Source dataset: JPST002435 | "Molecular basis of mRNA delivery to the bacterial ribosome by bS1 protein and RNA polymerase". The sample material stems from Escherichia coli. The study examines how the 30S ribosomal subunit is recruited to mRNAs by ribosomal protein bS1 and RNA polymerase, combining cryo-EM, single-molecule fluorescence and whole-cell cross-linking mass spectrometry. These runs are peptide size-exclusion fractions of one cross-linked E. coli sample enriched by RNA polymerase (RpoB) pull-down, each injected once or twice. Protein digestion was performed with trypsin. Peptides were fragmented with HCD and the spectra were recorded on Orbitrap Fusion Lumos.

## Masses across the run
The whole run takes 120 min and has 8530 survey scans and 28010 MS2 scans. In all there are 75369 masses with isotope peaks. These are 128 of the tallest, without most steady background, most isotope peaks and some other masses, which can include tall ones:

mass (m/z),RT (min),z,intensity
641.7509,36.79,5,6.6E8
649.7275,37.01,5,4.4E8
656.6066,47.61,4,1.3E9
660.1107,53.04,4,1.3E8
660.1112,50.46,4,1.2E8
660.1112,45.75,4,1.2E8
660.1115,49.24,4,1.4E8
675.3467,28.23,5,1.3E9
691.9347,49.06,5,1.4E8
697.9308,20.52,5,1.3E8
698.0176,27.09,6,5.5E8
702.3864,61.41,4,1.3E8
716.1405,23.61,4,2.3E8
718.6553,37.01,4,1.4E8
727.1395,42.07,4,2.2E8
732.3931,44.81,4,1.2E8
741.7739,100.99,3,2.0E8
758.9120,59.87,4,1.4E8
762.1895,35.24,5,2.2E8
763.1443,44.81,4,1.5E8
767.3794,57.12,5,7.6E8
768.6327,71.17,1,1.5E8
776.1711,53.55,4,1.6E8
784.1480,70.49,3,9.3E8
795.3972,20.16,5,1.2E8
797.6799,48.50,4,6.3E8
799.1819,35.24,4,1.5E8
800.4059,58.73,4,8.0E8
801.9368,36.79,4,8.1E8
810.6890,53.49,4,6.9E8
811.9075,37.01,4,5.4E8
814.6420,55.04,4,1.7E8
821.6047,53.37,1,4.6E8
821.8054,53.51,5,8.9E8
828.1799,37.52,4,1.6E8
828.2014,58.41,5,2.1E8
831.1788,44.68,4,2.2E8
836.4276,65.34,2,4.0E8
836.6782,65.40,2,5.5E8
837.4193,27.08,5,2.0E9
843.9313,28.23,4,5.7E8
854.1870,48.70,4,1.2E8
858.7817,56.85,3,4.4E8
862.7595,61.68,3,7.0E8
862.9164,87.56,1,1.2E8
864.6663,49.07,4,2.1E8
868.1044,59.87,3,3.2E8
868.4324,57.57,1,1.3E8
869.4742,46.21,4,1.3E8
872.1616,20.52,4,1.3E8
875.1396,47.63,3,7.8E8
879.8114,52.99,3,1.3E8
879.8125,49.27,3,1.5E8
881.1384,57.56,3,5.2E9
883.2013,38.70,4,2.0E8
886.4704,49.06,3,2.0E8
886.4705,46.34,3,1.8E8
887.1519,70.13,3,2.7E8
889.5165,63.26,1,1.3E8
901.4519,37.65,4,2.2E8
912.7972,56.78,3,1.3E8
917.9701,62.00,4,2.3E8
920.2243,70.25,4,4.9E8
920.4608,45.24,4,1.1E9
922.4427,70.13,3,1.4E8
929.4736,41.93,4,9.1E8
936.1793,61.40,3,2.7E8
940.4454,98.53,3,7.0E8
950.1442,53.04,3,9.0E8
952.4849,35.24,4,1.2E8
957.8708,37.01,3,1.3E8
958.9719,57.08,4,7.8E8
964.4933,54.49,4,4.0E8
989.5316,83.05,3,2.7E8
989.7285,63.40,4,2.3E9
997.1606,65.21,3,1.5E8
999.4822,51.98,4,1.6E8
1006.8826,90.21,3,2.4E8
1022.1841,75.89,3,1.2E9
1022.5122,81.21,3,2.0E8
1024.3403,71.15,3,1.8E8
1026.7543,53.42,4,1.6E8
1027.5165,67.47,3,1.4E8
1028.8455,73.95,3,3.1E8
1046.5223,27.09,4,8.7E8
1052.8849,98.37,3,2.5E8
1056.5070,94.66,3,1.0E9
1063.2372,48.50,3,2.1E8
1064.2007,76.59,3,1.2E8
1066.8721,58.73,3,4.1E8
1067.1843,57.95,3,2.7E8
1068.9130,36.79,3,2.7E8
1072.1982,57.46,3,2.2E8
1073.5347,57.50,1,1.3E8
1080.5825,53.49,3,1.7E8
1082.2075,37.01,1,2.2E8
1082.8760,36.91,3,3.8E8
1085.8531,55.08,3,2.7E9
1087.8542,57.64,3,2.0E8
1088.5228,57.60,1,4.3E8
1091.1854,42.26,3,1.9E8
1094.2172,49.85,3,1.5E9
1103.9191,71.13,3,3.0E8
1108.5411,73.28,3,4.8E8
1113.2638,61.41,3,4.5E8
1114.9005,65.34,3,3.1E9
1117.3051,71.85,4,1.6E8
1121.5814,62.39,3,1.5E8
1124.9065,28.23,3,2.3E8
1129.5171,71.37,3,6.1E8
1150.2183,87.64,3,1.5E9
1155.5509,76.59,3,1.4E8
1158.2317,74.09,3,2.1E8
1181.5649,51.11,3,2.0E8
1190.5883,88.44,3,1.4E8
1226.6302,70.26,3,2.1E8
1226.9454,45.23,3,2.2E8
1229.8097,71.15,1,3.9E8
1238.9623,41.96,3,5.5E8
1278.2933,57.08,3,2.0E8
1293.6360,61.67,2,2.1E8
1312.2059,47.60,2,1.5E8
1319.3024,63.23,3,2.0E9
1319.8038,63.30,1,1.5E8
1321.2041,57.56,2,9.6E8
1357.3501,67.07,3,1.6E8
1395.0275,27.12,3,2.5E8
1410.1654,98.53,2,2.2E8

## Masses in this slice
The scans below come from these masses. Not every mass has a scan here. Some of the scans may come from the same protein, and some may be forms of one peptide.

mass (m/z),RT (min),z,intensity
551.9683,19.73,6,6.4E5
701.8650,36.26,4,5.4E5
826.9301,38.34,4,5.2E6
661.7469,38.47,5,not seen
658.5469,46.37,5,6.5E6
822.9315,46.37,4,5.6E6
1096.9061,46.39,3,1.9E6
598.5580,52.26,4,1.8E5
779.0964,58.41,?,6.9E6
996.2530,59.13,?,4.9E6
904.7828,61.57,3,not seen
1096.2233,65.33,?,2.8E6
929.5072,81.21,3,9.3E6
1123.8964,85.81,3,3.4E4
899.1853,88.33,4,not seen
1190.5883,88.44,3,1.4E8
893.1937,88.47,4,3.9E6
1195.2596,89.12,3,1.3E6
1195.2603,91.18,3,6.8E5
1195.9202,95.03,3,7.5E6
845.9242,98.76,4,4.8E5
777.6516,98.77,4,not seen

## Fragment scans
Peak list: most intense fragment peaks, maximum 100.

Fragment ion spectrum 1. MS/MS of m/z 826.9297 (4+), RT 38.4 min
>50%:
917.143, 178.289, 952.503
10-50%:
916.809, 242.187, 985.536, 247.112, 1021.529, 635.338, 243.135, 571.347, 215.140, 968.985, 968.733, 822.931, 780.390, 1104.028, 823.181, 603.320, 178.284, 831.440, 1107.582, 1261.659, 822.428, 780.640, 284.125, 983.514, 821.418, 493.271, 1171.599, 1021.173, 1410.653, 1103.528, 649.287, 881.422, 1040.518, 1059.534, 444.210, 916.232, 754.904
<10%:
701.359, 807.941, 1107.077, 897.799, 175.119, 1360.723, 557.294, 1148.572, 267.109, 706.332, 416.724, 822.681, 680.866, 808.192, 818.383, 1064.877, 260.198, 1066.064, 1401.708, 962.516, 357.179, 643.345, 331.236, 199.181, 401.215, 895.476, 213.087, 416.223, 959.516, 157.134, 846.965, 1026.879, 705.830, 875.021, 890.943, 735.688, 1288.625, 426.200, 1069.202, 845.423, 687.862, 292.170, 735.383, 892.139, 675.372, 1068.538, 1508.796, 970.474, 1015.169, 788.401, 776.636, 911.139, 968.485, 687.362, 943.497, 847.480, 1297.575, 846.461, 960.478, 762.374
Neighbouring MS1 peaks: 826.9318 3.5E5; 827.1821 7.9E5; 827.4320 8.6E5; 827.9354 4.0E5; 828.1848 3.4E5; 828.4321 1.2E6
Peptide matches:
- LENSLGGIKDM[Oxidation]GGLPDALFVIDADHEHIAIK (99%)
From: Small ribosomal subunit protein uS2 (rpsB, P0A7V2)
Fragment assignments: y2 at 260.198, y3 at 331.236, y7 at 847.480, y8 at 962.516, y10 at 1148.572, y11 at 1261.659, y12 at 1360.723, y12 2+ at 680.866, y15 2+ at 846.461, y17 2+ at 952.503, y17 3+ at 635.338, y20 2+ at 1066.064, y25 3+ at 897.799, y26 3+ at 916.809, y28 3+ at 983.514, y29 3+ at 1021.529, b2 at 243.135, b3 at 357.179, b4 at 444.210, b5 at 557.294, b13 at 1288.625, b14 at 1401.708, b14 2+ at 701.359, y2-H2O at 242.187, y17-H2O 2+ at 943.497, b4-H2O at 426.200, b18-NH3 2+ at 890.943, a2 at 215.140, p-H2O 4+ at 822.428, p-NH3 4+ at 822.681, internal-PDA at 284.125, internal-PDALFV at 643.345, p-NH3 4+ iso1 at 822.931, p-NH3 4+ iso2 at 823.181, y15 2+ iso1 at 846.965, y26 3+ iso1 at 917.143

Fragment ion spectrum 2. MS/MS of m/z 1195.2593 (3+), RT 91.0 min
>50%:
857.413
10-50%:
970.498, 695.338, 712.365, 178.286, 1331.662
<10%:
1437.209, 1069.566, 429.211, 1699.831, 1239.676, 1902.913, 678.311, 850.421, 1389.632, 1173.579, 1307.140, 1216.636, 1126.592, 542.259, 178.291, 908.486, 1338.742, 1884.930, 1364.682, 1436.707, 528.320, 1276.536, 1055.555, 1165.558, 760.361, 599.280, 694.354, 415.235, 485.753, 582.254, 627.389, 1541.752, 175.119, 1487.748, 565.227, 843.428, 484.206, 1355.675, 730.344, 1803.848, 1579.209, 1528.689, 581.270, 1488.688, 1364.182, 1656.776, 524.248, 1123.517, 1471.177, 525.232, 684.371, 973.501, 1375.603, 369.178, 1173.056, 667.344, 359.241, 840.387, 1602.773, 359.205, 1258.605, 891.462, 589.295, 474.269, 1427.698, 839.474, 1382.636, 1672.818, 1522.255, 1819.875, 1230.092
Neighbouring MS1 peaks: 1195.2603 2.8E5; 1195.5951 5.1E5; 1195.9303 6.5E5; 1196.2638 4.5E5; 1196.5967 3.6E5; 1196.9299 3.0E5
Peptide matches: unassigned

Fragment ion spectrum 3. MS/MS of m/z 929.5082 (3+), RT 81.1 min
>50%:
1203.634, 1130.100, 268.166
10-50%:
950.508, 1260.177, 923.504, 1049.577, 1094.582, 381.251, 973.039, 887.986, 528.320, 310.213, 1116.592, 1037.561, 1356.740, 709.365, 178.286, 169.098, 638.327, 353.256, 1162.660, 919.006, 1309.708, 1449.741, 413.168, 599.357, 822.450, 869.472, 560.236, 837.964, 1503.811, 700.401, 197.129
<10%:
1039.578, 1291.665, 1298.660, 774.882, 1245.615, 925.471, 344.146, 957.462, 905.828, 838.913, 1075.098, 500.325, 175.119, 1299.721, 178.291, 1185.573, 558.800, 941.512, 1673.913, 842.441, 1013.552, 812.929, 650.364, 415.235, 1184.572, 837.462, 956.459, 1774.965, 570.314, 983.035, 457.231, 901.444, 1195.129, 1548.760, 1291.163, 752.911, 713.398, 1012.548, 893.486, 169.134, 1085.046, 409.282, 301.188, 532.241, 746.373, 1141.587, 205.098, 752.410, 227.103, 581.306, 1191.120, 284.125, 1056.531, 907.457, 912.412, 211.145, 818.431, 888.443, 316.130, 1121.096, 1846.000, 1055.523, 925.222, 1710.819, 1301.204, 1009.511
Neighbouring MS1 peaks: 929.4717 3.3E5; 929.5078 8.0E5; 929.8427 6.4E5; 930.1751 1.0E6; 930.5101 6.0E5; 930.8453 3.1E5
Peptide matches:
- APVIFANEVATGLFGHLVGAIAGGSVYR (99%)
From: Metalloprotease PmbA (pmbA, P0AFK1)
Fragment assignments: y1 at 175.119, y5 at 581.306, y6 at 638.327, y7 at 709.365, y8 at 822.450, y9 at 893.486, y10 at 950.508, y11 at 1049.577, y12 at 1162.660, y13 at 1299.721, y13 2+ at 650.364, y14 at 1356.740, y15 at 1503.811, y15 2+ at 752.410, y17 at 1673.913, y17 2+ at 837.462, y18 at 1774.965, y18 2+ at 887.986, y19 at 1846.000, y19 2+ at 923.504, y20 2+ at 973.039, y21 2+ at 1037.561, y22 2+ at 1094.582, y23 2+ at 1130.100, y24 2+ at 1203.634, y25 2+ at 1260.177, y26 2+ at 1309.708, y27 3+ at 905.828, b2 at 169.098, b3 at 268.166, b4 at 381.251, b5 at 528.320, b6 at 599.357, b7 at 713.398, b8 at 842.441, b9 at 941.512, b10 at 1012.548, b16 2+ at 812.929, b17 2+ at 869.472, b18 2+ at 919.006, b20 2+ at 983.035, b21 2+ at 1039.578, b22 2+ at 1075.098, y23-H2O 2+ at 1121.096, y24-NH3 2+ at 1195.129, y26-NH3 2+ at 1301.204, a4 at 353.256, a5 at 500.325, internal-PV-CO at 169.134, internal-PV at 197.129, internal-FG at 205.098, internal-PVI at 310.213, y15 2+ iso1 at 752.911, y17 2+ iso1 at 837.964, b10 iso1 at 1013.552

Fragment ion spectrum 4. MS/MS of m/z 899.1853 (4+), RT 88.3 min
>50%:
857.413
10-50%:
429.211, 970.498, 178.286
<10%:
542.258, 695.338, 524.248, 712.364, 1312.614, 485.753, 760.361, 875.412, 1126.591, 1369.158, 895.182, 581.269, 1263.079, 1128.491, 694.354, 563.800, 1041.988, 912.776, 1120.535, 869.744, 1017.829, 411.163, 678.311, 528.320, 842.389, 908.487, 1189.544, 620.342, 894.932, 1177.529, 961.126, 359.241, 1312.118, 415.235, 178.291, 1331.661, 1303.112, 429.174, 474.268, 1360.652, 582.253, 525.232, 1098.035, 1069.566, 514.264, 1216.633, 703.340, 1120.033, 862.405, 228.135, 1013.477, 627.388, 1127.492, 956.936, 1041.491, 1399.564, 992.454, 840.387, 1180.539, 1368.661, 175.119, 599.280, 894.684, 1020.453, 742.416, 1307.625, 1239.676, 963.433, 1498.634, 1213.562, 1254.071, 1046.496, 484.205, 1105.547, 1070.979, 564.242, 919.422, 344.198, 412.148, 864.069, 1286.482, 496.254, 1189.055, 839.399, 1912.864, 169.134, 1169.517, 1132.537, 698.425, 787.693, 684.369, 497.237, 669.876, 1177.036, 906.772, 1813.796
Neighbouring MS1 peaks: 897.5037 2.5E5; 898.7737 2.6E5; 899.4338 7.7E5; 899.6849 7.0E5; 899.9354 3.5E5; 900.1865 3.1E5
Peptide matches:
- EANNLGIPVFAIVDTNSDPDGVDFVIPGNDDAIR with an aluminium ion in place of three protons (+23.958 Da); the site is not settled (90%)
From: Small ribosomal subunit protein uS2 (rpsB, P0A7V2)
Fragment assignments: y1 at 175.119, y3 at 359.241, y4 at 474.268, y6 at 703.340, y7 at 760.361, y8 at 857.413, y8 2+ at 429.211, y9 at 970.498, y9 2+ at 485.753, y10 at 1069.566, y11 at 1216.633, y12 2+ at 678.311, y16 2+ at 862.405, y18 2+ at 963.433, y19 2+ at 1020.453, y20 2+ at 1070.979, y21 2+ at 1128.491, b4 at 429.174, b5 at 542.258, b6 at 599.280, b7 at 712.364, b9 at 908.487, b11 at 1126.591, b12 at 1239.676, y8-H2O at 839.399, y8-NH3 at 840.387, y22-NH3 2+ at 1169.517, b4-H2O at 411.163, b4-NH3 at 412.148, b5-H2O at 524.248, b5-NH3 at 525.232, b6-H2O at 581.269, b6-NH3 at 582.253, b7-H2O at 694.354, b7-NH3 at 695.338, a5 at 514.264, a7 at 684.369, p-H2O 4+ at 894.684, p-NH3 4+ at 894.932, internal-NL at 228.135, internal-PVF at 344.198, internal-PVFA at 415.235, internal-PVFAI at 528.320, internal-PVFAIV at 627.388, p-NH3 4+ iso1 at 895.182

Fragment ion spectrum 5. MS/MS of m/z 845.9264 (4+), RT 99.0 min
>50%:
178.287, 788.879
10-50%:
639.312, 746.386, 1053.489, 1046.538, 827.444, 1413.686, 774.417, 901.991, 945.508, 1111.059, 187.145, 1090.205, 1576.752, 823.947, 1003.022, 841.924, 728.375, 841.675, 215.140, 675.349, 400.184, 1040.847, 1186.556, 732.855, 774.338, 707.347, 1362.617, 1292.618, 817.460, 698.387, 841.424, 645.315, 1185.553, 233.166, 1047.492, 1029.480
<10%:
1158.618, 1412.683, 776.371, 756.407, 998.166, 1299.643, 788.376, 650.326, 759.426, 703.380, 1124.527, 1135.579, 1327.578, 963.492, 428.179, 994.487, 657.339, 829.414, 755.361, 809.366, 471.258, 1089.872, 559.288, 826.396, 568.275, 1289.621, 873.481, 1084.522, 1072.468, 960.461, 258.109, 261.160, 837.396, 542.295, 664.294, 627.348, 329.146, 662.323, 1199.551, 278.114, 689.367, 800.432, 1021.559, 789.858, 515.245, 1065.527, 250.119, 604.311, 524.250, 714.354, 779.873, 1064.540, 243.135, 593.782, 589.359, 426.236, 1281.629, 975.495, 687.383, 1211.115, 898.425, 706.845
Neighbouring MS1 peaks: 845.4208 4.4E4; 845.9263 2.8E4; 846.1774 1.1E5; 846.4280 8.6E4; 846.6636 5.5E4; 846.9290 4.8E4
Peptide matches:
- IFETNHAFSIESDSGVELFVHFGIDTVELK (99%)
From: PTS system glucose-specific EIIA component (crr, P69783)
Fragment assignments: y5 at 589.359, y9 at 1021.559, y10 at 1158.618, y13 2+ at 759.426, y14 2+ at 823.947, y15 2+ at 873.481, y16 2+ at 901.991, y17 2+ at 945.508, y18 2+ at 1003.022, y19 2+ at 1046.538, y20 2+ at 1111.059, y22 2+ at 1211.115, y28 3+ at 1040.847, y29 3+ at 1089.872, b2 at 261.160, b8 at 960.461, b9 at 1047.492, b9 2+ at 524.250, b11 at 1289.621, b11 2+ at 645.315, b14 2+ at 789.858, b9-H2O at 1029.480, b9-H2O 2+ at 515.245, b15-H2O 2+ at 809.366, b19-H2O 2+ at 1053.489, a2 at 233.166, p-H2O 4+ at 841.424, p-NH3 4+ at 841.675, p-NH3 4+ iso1 at 841.924, y29 3+ iso1 at 1090.205

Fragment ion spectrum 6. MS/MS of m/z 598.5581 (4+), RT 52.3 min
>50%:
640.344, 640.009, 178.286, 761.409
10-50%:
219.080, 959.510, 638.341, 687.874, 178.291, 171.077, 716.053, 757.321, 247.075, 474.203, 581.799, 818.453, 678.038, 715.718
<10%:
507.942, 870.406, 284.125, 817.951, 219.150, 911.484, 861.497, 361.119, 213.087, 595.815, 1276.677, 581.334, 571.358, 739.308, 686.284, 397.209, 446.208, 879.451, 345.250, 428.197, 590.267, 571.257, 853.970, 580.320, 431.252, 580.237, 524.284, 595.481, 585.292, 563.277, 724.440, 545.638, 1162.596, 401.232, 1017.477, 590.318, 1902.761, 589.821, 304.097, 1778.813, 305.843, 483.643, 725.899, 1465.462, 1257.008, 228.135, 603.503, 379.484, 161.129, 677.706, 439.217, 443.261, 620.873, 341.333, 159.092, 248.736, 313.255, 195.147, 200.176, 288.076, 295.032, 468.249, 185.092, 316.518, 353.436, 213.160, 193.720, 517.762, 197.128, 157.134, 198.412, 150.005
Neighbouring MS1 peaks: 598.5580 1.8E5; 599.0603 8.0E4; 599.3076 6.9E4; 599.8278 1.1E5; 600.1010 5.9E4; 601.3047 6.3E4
Peptide matches: unidentified

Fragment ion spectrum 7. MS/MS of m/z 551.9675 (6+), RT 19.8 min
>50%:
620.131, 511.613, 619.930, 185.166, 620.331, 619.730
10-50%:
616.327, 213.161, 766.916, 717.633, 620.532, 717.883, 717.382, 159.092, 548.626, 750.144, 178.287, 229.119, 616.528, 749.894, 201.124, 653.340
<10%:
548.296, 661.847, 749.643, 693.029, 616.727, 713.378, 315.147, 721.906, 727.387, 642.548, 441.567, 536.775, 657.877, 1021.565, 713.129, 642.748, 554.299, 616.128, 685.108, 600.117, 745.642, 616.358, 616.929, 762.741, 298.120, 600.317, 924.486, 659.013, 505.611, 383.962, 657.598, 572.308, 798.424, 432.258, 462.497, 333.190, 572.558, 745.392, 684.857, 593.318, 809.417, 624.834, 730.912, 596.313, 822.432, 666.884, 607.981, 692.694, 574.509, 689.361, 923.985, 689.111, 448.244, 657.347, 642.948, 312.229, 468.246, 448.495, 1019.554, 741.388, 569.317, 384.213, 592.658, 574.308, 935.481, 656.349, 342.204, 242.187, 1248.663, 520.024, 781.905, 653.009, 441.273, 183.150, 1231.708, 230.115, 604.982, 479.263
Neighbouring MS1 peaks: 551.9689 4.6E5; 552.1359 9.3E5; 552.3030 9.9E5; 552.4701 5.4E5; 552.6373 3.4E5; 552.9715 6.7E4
Peptide matches:
- VIVELQTHTPLTQWQPLHIHHAASHVTGR (99%)
From: Selenocysteine-specific elongation factor (selB, P14081)
Fragment assignments: y3 at 333.190, y4 at 432.258, y5 at 569.317, y6 at 656.349, y7 at 727.387, y8 at 798.424, y9 at 935.481, y9 2+ at 468.246, y10 2+ at 536.775, y11 2+ at 593.318, y12 2+ at 661.847, y12 3+ at 441.567, y13 3+ at 479.263, y14 2+ at 766.916, y14 3+ at 511.613, y15 3+ at 554.299, y16 2+ at 923.985, y16 3+ at 616.327, y17 3+ at 659.013, y18 3+ at 692.694, y20 3+ at 762.741, b2 at 213.161, b3 at 312.229, b4 at 441.273, b9 at 1021.565, b11 at 1231.708, b11 2+ at 616.358, b12 2+ at 666.884, b13 2+ at 730.912, y12-NH3 2+ at 653.340, y15-NH3 2+ at 822.432, b12-H2O 2+ at 657.877, b13-H2O 2+ at 721.906, a2 at 185.166, internal-AAS at 230.115, internal-IVE at 342.204, imm. W at 159.092, y18 3+ iso1 at 693.029, y16 2+ iso1 at 924.486

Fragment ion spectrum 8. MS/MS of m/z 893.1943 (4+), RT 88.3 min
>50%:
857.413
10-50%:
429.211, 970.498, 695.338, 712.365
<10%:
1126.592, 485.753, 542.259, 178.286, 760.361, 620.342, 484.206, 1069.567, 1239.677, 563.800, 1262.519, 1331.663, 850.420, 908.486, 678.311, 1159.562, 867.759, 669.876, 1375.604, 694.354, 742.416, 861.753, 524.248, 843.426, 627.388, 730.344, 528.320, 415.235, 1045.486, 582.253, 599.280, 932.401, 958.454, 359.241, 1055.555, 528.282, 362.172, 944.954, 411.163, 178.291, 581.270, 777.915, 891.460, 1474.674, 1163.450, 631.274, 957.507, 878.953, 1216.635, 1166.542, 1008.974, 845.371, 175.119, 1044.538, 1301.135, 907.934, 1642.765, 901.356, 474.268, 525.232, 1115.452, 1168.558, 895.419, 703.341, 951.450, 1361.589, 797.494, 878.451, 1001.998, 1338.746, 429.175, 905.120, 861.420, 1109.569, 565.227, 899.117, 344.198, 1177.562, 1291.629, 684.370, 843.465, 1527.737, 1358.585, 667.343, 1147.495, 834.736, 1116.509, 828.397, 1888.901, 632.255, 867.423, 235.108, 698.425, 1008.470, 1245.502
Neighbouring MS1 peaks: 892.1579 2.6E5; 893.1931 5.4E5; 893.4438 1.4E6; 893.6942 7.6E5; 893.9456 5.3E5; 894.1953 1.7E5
Relative to scan 4, this peptide measures about 23.96 Da lighter. Shared peaks include that scan's y6, y7, y8, y8 2+, y9, y9 2+, y10 and y11. Moved by the same mass, divided by the ion's charge: scan 4's y16 2+ to 850.420, y18 2+ to 951.450, y19 2+ to 1008.470, y21 2+ to 1116.509.
Peptide matches:
- EANNLGIPVFAIVDTNSDPDGVDFVIPGNDDAIR (99%)
From: Small ribosomal subunit protein uS2 (rpsB, P0A7V2)
Fragment assignments: y1 at 175.119, y3 at 359.241, y4 at 474.268, y6 at 703.341, y7 at 760.361, y8 at 857.413, y8 2+ at 429.211, y9 at 970.498, y9 2+ at 485.753, y10 at 1069.567, y11 at 1216.635, y12 at 1331.663, y16 2+ at 850.420, y17 2+ at 907.934, y18 2+ at 951.450, y19 2+ at 1008.470, y21 2+ at 1116.509, b4 at 429.175, b5 at 542.259, b6 at 599.280, b7 at 712.365, b9 at 908.486, b10 at 1055.555, b11 at 1126.592, b12 at 1239.677, b13 at 1338.746, b4-H2O at 411.163, b5-H2O at 524.248, b5-NH3 at 525.232, b6-H2O at 581.270, b6-NH3 at 582.253, b7-H2O at 694.354, b7-NH3 at 695.338, b9-NH3 at 891.460, b11-NH3 at 1109.569, a7 at 684.370, internal-PVF at 344.198, internal-VDF at 362.172, internal-PVFA at 415.235, internal-PDGVD at 484.206, internal-PVFAI at 528.320, internal-PVFAIV at 627.388, internal-PDGVDF at 631.274, y19 2+ iso1 at 1008.974

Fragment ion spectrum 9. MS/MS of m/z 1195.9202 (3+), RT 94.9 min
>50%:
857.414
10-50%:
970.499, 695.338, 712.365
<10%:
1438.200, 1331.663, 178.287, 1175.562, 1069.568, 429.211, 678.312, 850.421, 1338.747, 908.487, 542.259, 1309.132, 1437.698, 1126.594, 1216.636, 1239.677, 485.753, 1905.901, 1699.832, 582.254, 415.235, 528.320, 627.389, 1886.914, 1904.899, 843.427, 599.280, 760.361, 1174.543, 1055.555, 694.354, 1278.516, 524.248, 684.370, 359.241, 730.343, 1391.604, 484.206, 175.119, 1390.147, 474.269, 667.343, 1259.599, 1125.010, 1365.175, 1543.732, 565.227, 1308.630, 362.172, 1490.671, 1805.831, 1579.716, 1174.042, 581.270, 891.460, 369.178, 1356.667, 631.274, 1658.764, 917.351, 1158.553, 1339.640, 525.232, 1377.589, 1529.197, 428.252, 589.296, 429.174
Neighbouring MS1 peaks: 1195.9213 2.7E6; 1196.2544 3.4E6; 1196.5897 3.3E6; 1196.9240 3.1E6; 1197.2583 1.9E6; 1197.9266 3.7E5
Peptide matches: no peptide assigned

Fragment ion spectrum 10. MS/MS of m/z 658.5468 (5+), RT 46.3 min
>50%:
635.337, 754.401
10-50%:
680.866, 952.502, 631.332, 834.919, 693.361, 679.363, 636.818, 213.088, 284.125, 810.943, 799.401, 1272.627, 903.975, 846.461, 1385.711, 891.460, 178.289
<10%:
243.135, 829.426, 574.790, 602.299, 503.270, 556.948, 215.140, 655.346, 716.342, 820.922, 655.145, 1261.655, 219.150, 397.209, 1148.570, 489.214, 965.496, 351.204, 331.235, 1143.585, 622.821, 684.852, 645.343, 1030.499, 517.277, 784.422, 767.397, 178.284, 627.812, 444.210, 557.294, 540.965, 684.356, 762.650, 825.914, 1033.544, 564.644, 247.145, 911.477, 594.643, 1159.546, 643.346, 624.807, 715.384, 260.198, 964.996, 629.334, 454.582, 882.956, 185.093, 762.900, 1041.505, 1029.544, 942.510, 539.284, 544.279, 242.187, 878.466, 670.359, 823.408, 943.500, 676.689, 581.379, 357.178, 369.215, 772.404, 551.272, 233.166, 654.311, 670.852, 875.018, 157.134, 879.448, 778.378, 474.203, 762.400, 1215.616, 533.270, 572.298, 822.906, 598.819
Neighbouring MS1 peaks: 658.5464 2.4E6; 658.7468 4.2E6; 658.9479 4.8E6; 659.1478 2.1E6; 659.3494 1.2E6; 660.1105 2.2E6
Against scan 1, this peptide measures about 15.99 Da lighter. The peaks in common include scan 1's y2, y3, y10, y11, y12 2+, y15 2+, y17 2+ and y17 3+. Moved by the same mass, divided by the ion's charge: scan 1's b13 to 1272.627, b14 to 1385.711, b14 2+ to 693.361, y26 3+ to 911.477.
Peptide matches:
- LENSLGGIKDMGGLPDALFVIDADHEHIAIK (99%)
From: Small ribosomal subunit protein uS2 (rpsB, P0A7V2)
Fragment assignments: y2 at 260.198, y3 at 331.235, y5 at 581.379, y9 at 1033.544, y9 2+ at 517.277, y10 at 1148.570, y10 2+ at 574.790, y11 at 1261.655, y11 2+ at 631.332, y12 2+ at 680.866, y13 2+ at 754.401, y13 3+ at 503.270, y14 2+ at 810.943, y14 3+ at 540.965, y15 2+ at 846.461, y15 3+ at 564.644, y16 2+ at 903.975, y17 2+ at 952.502, y17 3+ at 635.337, y26 3+ at 911.477, b2 at 243.135, b3 at 357.178, b4 at 444.210, b5 at 557.294, b8 at 784.422, b12 at 1215.616, b13 at 1272.627, b13 2+ at 636.818, b14 at 1385.711, b14 2+ at 693.361, b16 2+ at 799.401, b17 2+ at 834.919, b18 2+ at 891.460, b19 2+ at 964.996, y2-H2O at 242.187, y11-NH3 2+ at 622.821, y17-H2O 2+ at 943.500, b5-H2O at 539.284, b7-NH3 at 654.311, b8-NH3 at 767.397, b13-H2O 2+ at 627.812, b14-H2O 2+ at 684.356, b14-NH3 2+ at 684.852, b17-H2O 2+ at 825.914, b18-NH3 2+ at 882.956, a2 at 215.140, p-NH3 5+ at 655.145, internal-PD-CO at 185.093, internal-PD at 213.088, internal-FV-CO at 219.150, internal-FV at 247.145, internal-PDA at 284.125, internal-LPDA at 397.209, internal-PDALF at 544.279, internal-PDALFV at 643.346, p-NH3 5+ iso1 at 655.346, b19 2+ iso1 at 965.496

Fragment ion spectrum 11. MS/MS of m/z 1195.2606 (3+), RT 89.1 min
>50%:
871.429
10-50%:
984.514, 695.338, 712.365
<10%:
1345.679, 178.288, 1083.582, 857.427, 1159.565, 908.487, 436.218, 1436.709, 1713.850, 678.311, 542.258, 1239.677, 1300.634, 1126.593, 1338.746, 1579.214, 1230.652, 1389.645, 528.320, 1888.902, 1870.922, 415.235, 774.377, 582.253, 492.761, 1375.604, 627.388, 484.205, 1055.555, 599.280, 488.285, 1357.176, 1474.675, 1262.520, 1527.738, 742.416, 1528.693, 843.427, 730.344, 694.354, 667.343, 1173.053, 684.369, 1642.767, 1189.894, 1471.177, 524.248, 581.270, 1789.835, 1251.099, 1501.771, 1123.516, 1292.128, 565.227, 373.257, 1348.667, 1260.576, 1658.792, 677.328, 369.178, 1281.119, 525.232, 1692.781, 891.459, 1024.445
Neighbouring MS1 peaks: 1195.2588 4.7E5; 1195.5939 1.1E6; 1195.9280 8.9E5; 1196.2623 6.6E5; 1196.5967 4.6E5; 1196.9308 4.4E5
Compared with scan 8, this peptide measures about 14.01 Da heavier. Recurring here: that scan's b5, b6, b7, b9, b10, b11, b12 and b13. Shifted by that mass, divided by the ion's charge: scan 8's y3 to 373.257, y4 to 488.285, y7 to 774.377, y8 to 871.429, y8 2+ to 436.218.
Peptide matches:
- EANNLGIPVFAIVDTNSDPDGVDFVIPGNDDAIR[Methyl] (55%)
- EANNLGIPVFAIVDTNSDPDGVDFVIPGNDD[Methyl]AIR (30%)
From: Small ribosomal subunit protein uS2 (rpsB, P0A7V2)
Fragment assignments (first sequence): y3 at 373.257, y4 at 488.285, y7 at 774.377, y8 at 871.429, y8 2+ at 436.218, y9 at 984.514, y9 2+ at 492.761, y10 at 1083.582, y11 at 1230.652, y12 at 1345.679, y14 at 1501.771, y16 at 1713.850, y16 2+ at 857.427, y21 2+ at 1123.516, y22 2+ at 1173.053, y27 2+ at 1436.709, b5 at 542.258, b6 at 599.280, b7 at 712.365, b9 at 908.487, b10 at 1055.555, b11 at 1126.593, b12 at 1239.677, b13 at 1338.746, b18 at 1870.922, b5-H2O at 524.248, b5-NH3 at 525.232, b6-H2O at 581.270, b6-NH3 at 582.253, b7-H2O at 694.354, b7-NH3 at 695.338, b9-NH3 at 891.459, a7 at 684.369, internal-PDGV at 369.178, internal-PVFA at 415.235, internal-PDGVD at 484.205, internal-PVFAI at 528.320, internal-PVFAIV at 627.388

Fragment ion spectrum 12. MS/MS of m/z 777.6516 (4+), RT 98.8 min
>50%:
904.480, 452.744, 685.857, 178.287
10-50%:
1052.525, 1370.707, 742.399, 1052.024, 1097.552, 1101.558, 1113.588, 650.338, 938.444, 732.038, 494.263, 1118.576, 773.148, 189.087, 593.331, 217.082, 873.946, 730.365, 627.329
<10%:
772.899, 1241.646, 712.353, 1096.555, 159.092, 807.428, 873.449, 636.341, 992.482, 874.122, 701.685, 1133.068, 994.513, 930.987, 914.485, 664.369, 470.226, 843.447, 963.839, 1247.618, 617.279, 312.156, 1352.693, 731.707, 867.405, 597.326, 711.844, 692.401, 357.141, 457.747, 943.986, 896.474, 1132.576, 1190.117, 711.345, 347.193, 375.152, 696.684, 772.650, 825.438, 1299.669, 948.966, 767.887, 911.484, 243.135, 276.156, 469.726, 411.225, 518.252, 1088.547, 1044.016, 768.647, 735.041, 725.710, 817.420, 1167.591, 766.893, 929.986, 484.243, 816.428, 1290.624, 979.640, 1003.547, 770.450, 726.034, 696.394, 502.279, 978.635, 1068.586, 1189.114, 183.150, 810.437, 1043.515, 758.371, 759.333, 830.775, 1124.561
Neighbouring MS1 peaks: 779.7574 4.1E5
Peptide matches:
- DTGTIEIIAPLSGEIVNIEDVPDVVFAEK, carrying an aluminium ion in place of three protons (+23.958 Da) at an undetermined site (90%)
From: PTS system glucose-specific EIIA component (crr, P69783)
Fragment assignments: y2 at 276.156, y3 at 347.193, y4 at 494.263, y5 at 593.331, y6 at 692.401, y7 at 807.428, y8 at 904.480, y8 2+ at 452.744, y9 at 1003.547, y9 2+ at 502.279, y10 at 1118.576, y11 at 1247.618, y17 2+ at 948.966, y18 2+ at 992.482, y20 2+ at 1097.552, y21 2+ at 1133.068, b2 at 217.082, b4 at 375.152, b6 at 617.279, b7 at 730.365, b8 at 843.447, b9 at 914.485, y10-NH3 at 1101.558, y20-H2O 2+ at 1088.547, y21-NH3 2+ at 1124.561, b4-H2O at 357.141, b5-H2O at 470.226, b7-H2O at 712.353, b8-H2O at 825.438, b9-H2O at 896.474, a2 at 189.087, p-H2O 4+ at 773.148, internal-IE at 243.135, internal-DVP at 312.156, internal-VPDV at 411.225

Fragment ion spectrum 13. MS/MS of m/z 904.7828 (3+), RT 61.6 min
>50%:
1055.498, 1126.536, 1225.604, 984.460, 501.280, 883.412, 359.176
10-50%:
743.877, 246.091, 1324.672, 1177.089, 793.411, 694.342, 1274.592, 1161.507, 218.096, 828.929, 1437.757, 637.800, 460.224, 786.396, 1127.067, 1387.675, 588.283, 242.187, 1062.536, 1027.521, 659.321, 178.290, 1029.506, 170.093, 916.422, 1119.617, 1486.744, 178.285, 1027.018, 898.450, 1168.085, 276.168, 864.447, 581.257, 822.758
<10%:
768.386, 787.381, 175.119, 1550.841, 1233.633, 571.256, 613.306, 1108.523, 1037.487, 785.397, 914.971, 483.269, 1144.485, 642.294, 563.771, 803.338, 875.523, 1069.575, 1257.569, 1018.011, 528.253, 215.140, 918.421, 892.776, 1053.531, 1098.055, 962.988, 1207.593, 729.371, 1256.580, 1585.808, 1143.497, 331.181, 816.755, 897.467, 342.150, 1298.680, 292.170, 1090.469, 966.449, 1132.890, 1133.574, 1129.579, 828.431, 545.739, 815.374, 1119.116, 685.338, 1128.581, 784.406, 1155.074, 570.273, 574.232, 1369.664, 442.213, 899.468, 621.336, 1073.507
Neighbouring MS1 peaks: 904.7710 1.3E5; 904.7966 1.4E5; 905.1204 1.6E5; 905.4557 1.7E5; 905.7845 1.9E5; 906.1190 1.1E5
Peptide matches: no reliable match

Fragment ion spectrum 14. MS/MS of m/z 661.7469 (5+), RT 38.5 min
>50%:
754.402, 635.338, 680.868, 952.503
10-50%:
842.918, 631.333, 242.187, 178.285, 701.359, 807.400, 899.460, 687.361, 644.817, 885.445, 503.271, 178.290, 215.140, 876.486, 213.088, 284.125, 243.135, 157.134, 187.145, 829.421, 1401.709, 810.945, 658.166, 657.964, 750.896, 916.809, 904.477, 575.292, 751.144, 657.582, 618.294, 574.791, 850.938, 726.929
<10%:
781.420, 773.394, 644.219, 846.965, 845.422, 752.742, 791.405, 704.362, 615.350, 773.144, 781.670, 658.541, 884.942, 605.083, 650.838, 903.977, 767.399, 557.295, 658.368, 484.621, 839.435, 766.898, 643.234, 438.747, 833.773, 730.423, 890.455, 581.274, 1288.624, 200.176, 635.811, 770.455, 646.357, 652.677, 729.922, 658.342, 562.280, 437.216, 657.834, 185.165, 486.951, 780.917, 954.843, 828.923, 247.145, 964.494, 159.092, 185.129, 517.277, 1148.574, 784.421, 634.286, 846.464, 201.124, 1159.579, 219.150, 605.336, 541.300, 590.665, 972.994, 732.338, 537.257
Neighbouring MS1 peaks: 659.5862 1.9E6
Same neutral mass as scan 1, in a different charge state and at about the same time. Shared peaks include that scan's b14, b14 2+, y10, y12 2+, y15 2+, y17 2+, y17 3+ and y26 3+.
Peptide matches:
- LENSLGGIKDM[Oxidation]GGLPDALFVIDADHEHIAIK (90%)
From: Small ribosomal subunit protein uS2 (rpsB, P0A7V2)
Fragment assignments: y9 2+ at 517.277, y10 at 1148.574, y10 2+ at 574.791, y11 2+ at 631.333, y12 2+ at 680.868, y13 2+ at 754.402, y13 3+ at 503.271, y14 2+ at 810.945, y15 2+ at 846.464, y16 2+ at 903.977, y17 2+ at 952.503, y17 3+ at 635.338, y26 3+ at 916.809, b2 at 243.135, b5 at 557.295, b8 at 784.421, b13 at 1288.624, b13 2+ at 644.817, b14 at 1401.709, b14 2+ at 701.359, b16 2+ at 807.400, b17 2+ at 842.918, b18 2+ at 899.460, b19 2+ at 972.994, y2-H2O at 242.187, b8-NH3 at 767.399, b13-H2O 2+ at 635.811, b18-H2O 2+ at 890.455, a2 at 215.140, p-NH3 5+ at 658.342, internal-AL-CO at 157.134, internal-AL at 185.129, internal-SL at 201.124, internal-PD at 213.088, internal-FV-CO at 219.150, internal-FV at 247.145, internal-PDA at 284.125, y10 2+ iso1 at 575.292, p-NH3 5+ iso1 at 658.541, y15 2+ iso1 at 846.965, y16 2+ iso1 at 904.477

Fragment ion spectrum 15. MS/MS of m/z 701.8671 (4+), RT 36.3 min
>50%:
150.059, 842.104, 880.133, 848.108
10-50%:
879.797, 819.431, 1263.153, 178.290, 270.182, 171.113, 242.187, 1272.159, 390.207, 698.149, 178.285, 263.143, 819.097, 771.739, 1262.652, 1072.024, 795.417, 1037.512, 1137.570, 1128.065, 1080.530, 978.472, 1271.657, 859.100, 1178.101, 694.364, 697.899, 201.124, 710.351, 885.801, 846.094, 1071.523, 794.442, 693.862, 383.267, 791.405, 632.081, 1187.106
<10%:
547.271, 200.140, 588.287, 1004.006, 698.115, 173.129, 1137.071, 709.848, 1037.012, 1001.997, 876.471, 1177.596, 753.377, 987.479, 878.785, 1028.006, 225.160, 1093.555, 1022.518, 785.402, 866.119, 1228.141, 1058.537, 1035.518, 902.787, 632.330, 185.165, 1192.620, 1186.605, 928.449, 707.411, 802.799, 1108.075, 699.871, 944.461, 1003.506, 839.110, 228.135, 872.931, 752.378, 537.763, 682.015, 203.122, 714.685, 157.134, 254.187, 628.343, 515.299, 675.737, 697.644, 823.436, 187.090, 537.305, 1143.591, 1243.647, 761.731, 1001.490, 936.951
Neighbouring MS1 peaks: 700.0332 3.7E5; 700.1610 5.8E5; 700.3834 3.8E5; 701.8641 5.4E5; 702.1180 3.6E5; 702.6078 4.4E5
Peptide matches:
- VAVLSVTEGEDKPLKYPHMFAAASLM (90%)
From: Hydrogenase maturation factor HypB (hypB, P0AAN3)
Fragment assignments: y1 at 150.059, y2 at 263.143, y7 at 710.351, y18 2+ at 1003.506, y24 3+ at 878.785, b2 at 171.113, b3 at 270.182, b4 at 383.267, b21 3+ at 771.739, b22 2+ at 1192.620, b22 3+ at 795.417, b23 2+ at 1228.141, b23 3+ at 819.097, b24 2+ at 1271.657, b24 3+ at 848.108, b25 3+ at 885.801, b24-H2O 2+ at 1262.652, b24-NH3 2+ at 1263.153, a3 at 242.187, b23 3+ iso1 at 819.431, y18 2+ iso1 at 1004.006, b24 2+ iso1 at 1272.159

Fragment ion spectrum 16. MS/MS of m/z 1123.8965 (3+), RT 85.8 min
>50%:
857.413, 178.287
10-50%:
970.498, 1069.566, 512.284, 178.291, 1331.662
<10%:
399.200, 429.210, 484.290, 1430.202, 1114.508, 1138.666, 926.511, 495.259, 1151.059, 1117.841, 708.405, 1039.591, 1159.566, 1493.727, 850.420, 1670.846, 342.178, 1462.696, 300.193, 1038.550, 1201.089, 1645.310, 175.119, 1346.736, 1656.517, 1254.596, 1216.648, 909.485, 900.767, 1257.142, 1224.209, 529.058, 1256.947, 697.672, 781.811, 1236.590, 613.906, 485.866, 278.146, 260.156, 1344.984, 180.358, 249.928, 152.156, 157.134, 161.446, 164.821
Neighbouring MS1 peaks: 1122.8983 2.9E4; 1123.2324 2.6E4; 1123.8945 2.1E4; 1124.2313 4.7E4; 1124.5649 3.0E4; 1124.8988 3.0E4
Against scan 8, this peptide measures about 200.08 Da lighter. The peaks in common include that scan's y1, y8, y8 2+, y9, y10, y12 and y16 2+. Shifted by that mass: scan 8's b5 to 342.178 (b3 here), b6 to 399.200 (b4 here), b7 to 512.284 (b5 here), b9 to 708.405 (b7 here), b11 to 926.511 (b9 here).
Peptide matches:
- NNLGIPVFAIVDTNSDPDGVDFVIPGNDDAIR (90%)
From: Small ribosomal subunit protein uS2 (rpsB, P0A7V2)
Fragment assignments: y1 at 175.119, y8 at 857.413, y8 2+ at 429.210, y9 at 970.498, y10 at 1069.566, y12 at 1331.662, y16 2+ at 850.420, b3 at 342.178, b4 at 399.200, b5 at 512.284, b7 at 708.405, b9 at 926.511, b10 at 1039.591, b11 at 1138.666, b16 at 1670.846, b5-NH3 at 495.259, b9-NH3 at 909.485, a5 at 484.290

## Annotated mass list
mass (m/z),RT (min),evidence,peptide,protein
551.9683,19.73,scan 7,VIVELQTHTPLTQWQPLHIHHAASHVTGR,selB
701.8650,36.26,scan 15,VAVLSVTEGEDKPLKYPHMFAAASLM,hypB
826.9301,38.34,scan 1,LENSLGGIKDM[Oxidation]GGLPDALFVIDADHEHIAIK,rpsB
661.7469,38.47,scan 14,LENSLGGIKDM[Oxidation]GGLPDALFVIDADHEHIAIK,rpsB
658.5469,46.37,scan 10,LENSLGGIKDMGGLPDALFVIDADHEHIAIK,rpsB
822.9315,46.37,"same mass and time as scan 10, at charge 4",LENSLGGIKDMGGLPDALFVIDADHEHIAIK,rpsB
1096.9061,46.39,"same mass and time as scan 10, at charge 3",LENSLGGIKDMGGLPDALFVIDADHEHIAIK,rpsB
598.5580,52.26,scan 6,unlabelled,-
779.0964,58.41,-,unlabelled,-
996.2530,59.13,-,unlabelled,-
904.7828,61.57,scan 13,unlabelled,-
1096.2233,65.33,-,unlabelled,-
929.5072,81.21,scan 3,APVIFANEVATGLFGHLVGAIAGGSVYR,pmbA
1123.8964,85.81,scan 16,NNLGIPVFAIVDTNSDPDGVDFVIPGNDDAIR,rpsB
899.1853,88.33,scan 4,"EANNLGIPVFAIVDTNSDPDGVDFVIPGNDDAIR plus an aluminium ion in place of three protons (+23.958 Da), site not determined",rpsB
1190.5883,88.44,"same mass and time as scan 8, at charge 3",EANNLGIPVFAIVDTNSDPDGVDFVIPGNDDAIR,rpsB
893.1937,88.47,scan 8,EANNLGIPVFAIVDTNSDPDGVDFVIPGNDDAIR,rpsB
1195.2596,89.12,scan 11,EANNLGIPVFAIVDTNSDPDGVDFVIPGNDDAIR[Methyl] (site uncertain),rpsB
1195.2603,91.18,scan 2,unlabelled,-
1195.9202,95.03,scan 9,unlabelled,-
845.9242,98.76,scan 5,IFETNHAFSIESDSGVELFVHFGIDTVELK,crr
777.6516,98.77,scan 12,"DTGTIEIIAPLSGEIVNIEDVPDVVFAEK, carrying an aluminium ion in place of three protons (+23.958 Da) at an undetermined site",crr

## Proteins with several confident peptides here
- Scans 1, 4, 8, 10, 11, 14 and 16: 3 peptides of Small ribosomal subunit protein uS2 (rpsB, P0A7V2). These scans cover residues 144-208 of its 241 residues.
- Scans 5 and 12: 2 peptides of PTS system glucose-specific EIIA component (crr, P69783). These scans cover residues 17-45 and 71-100 of its 169 residues.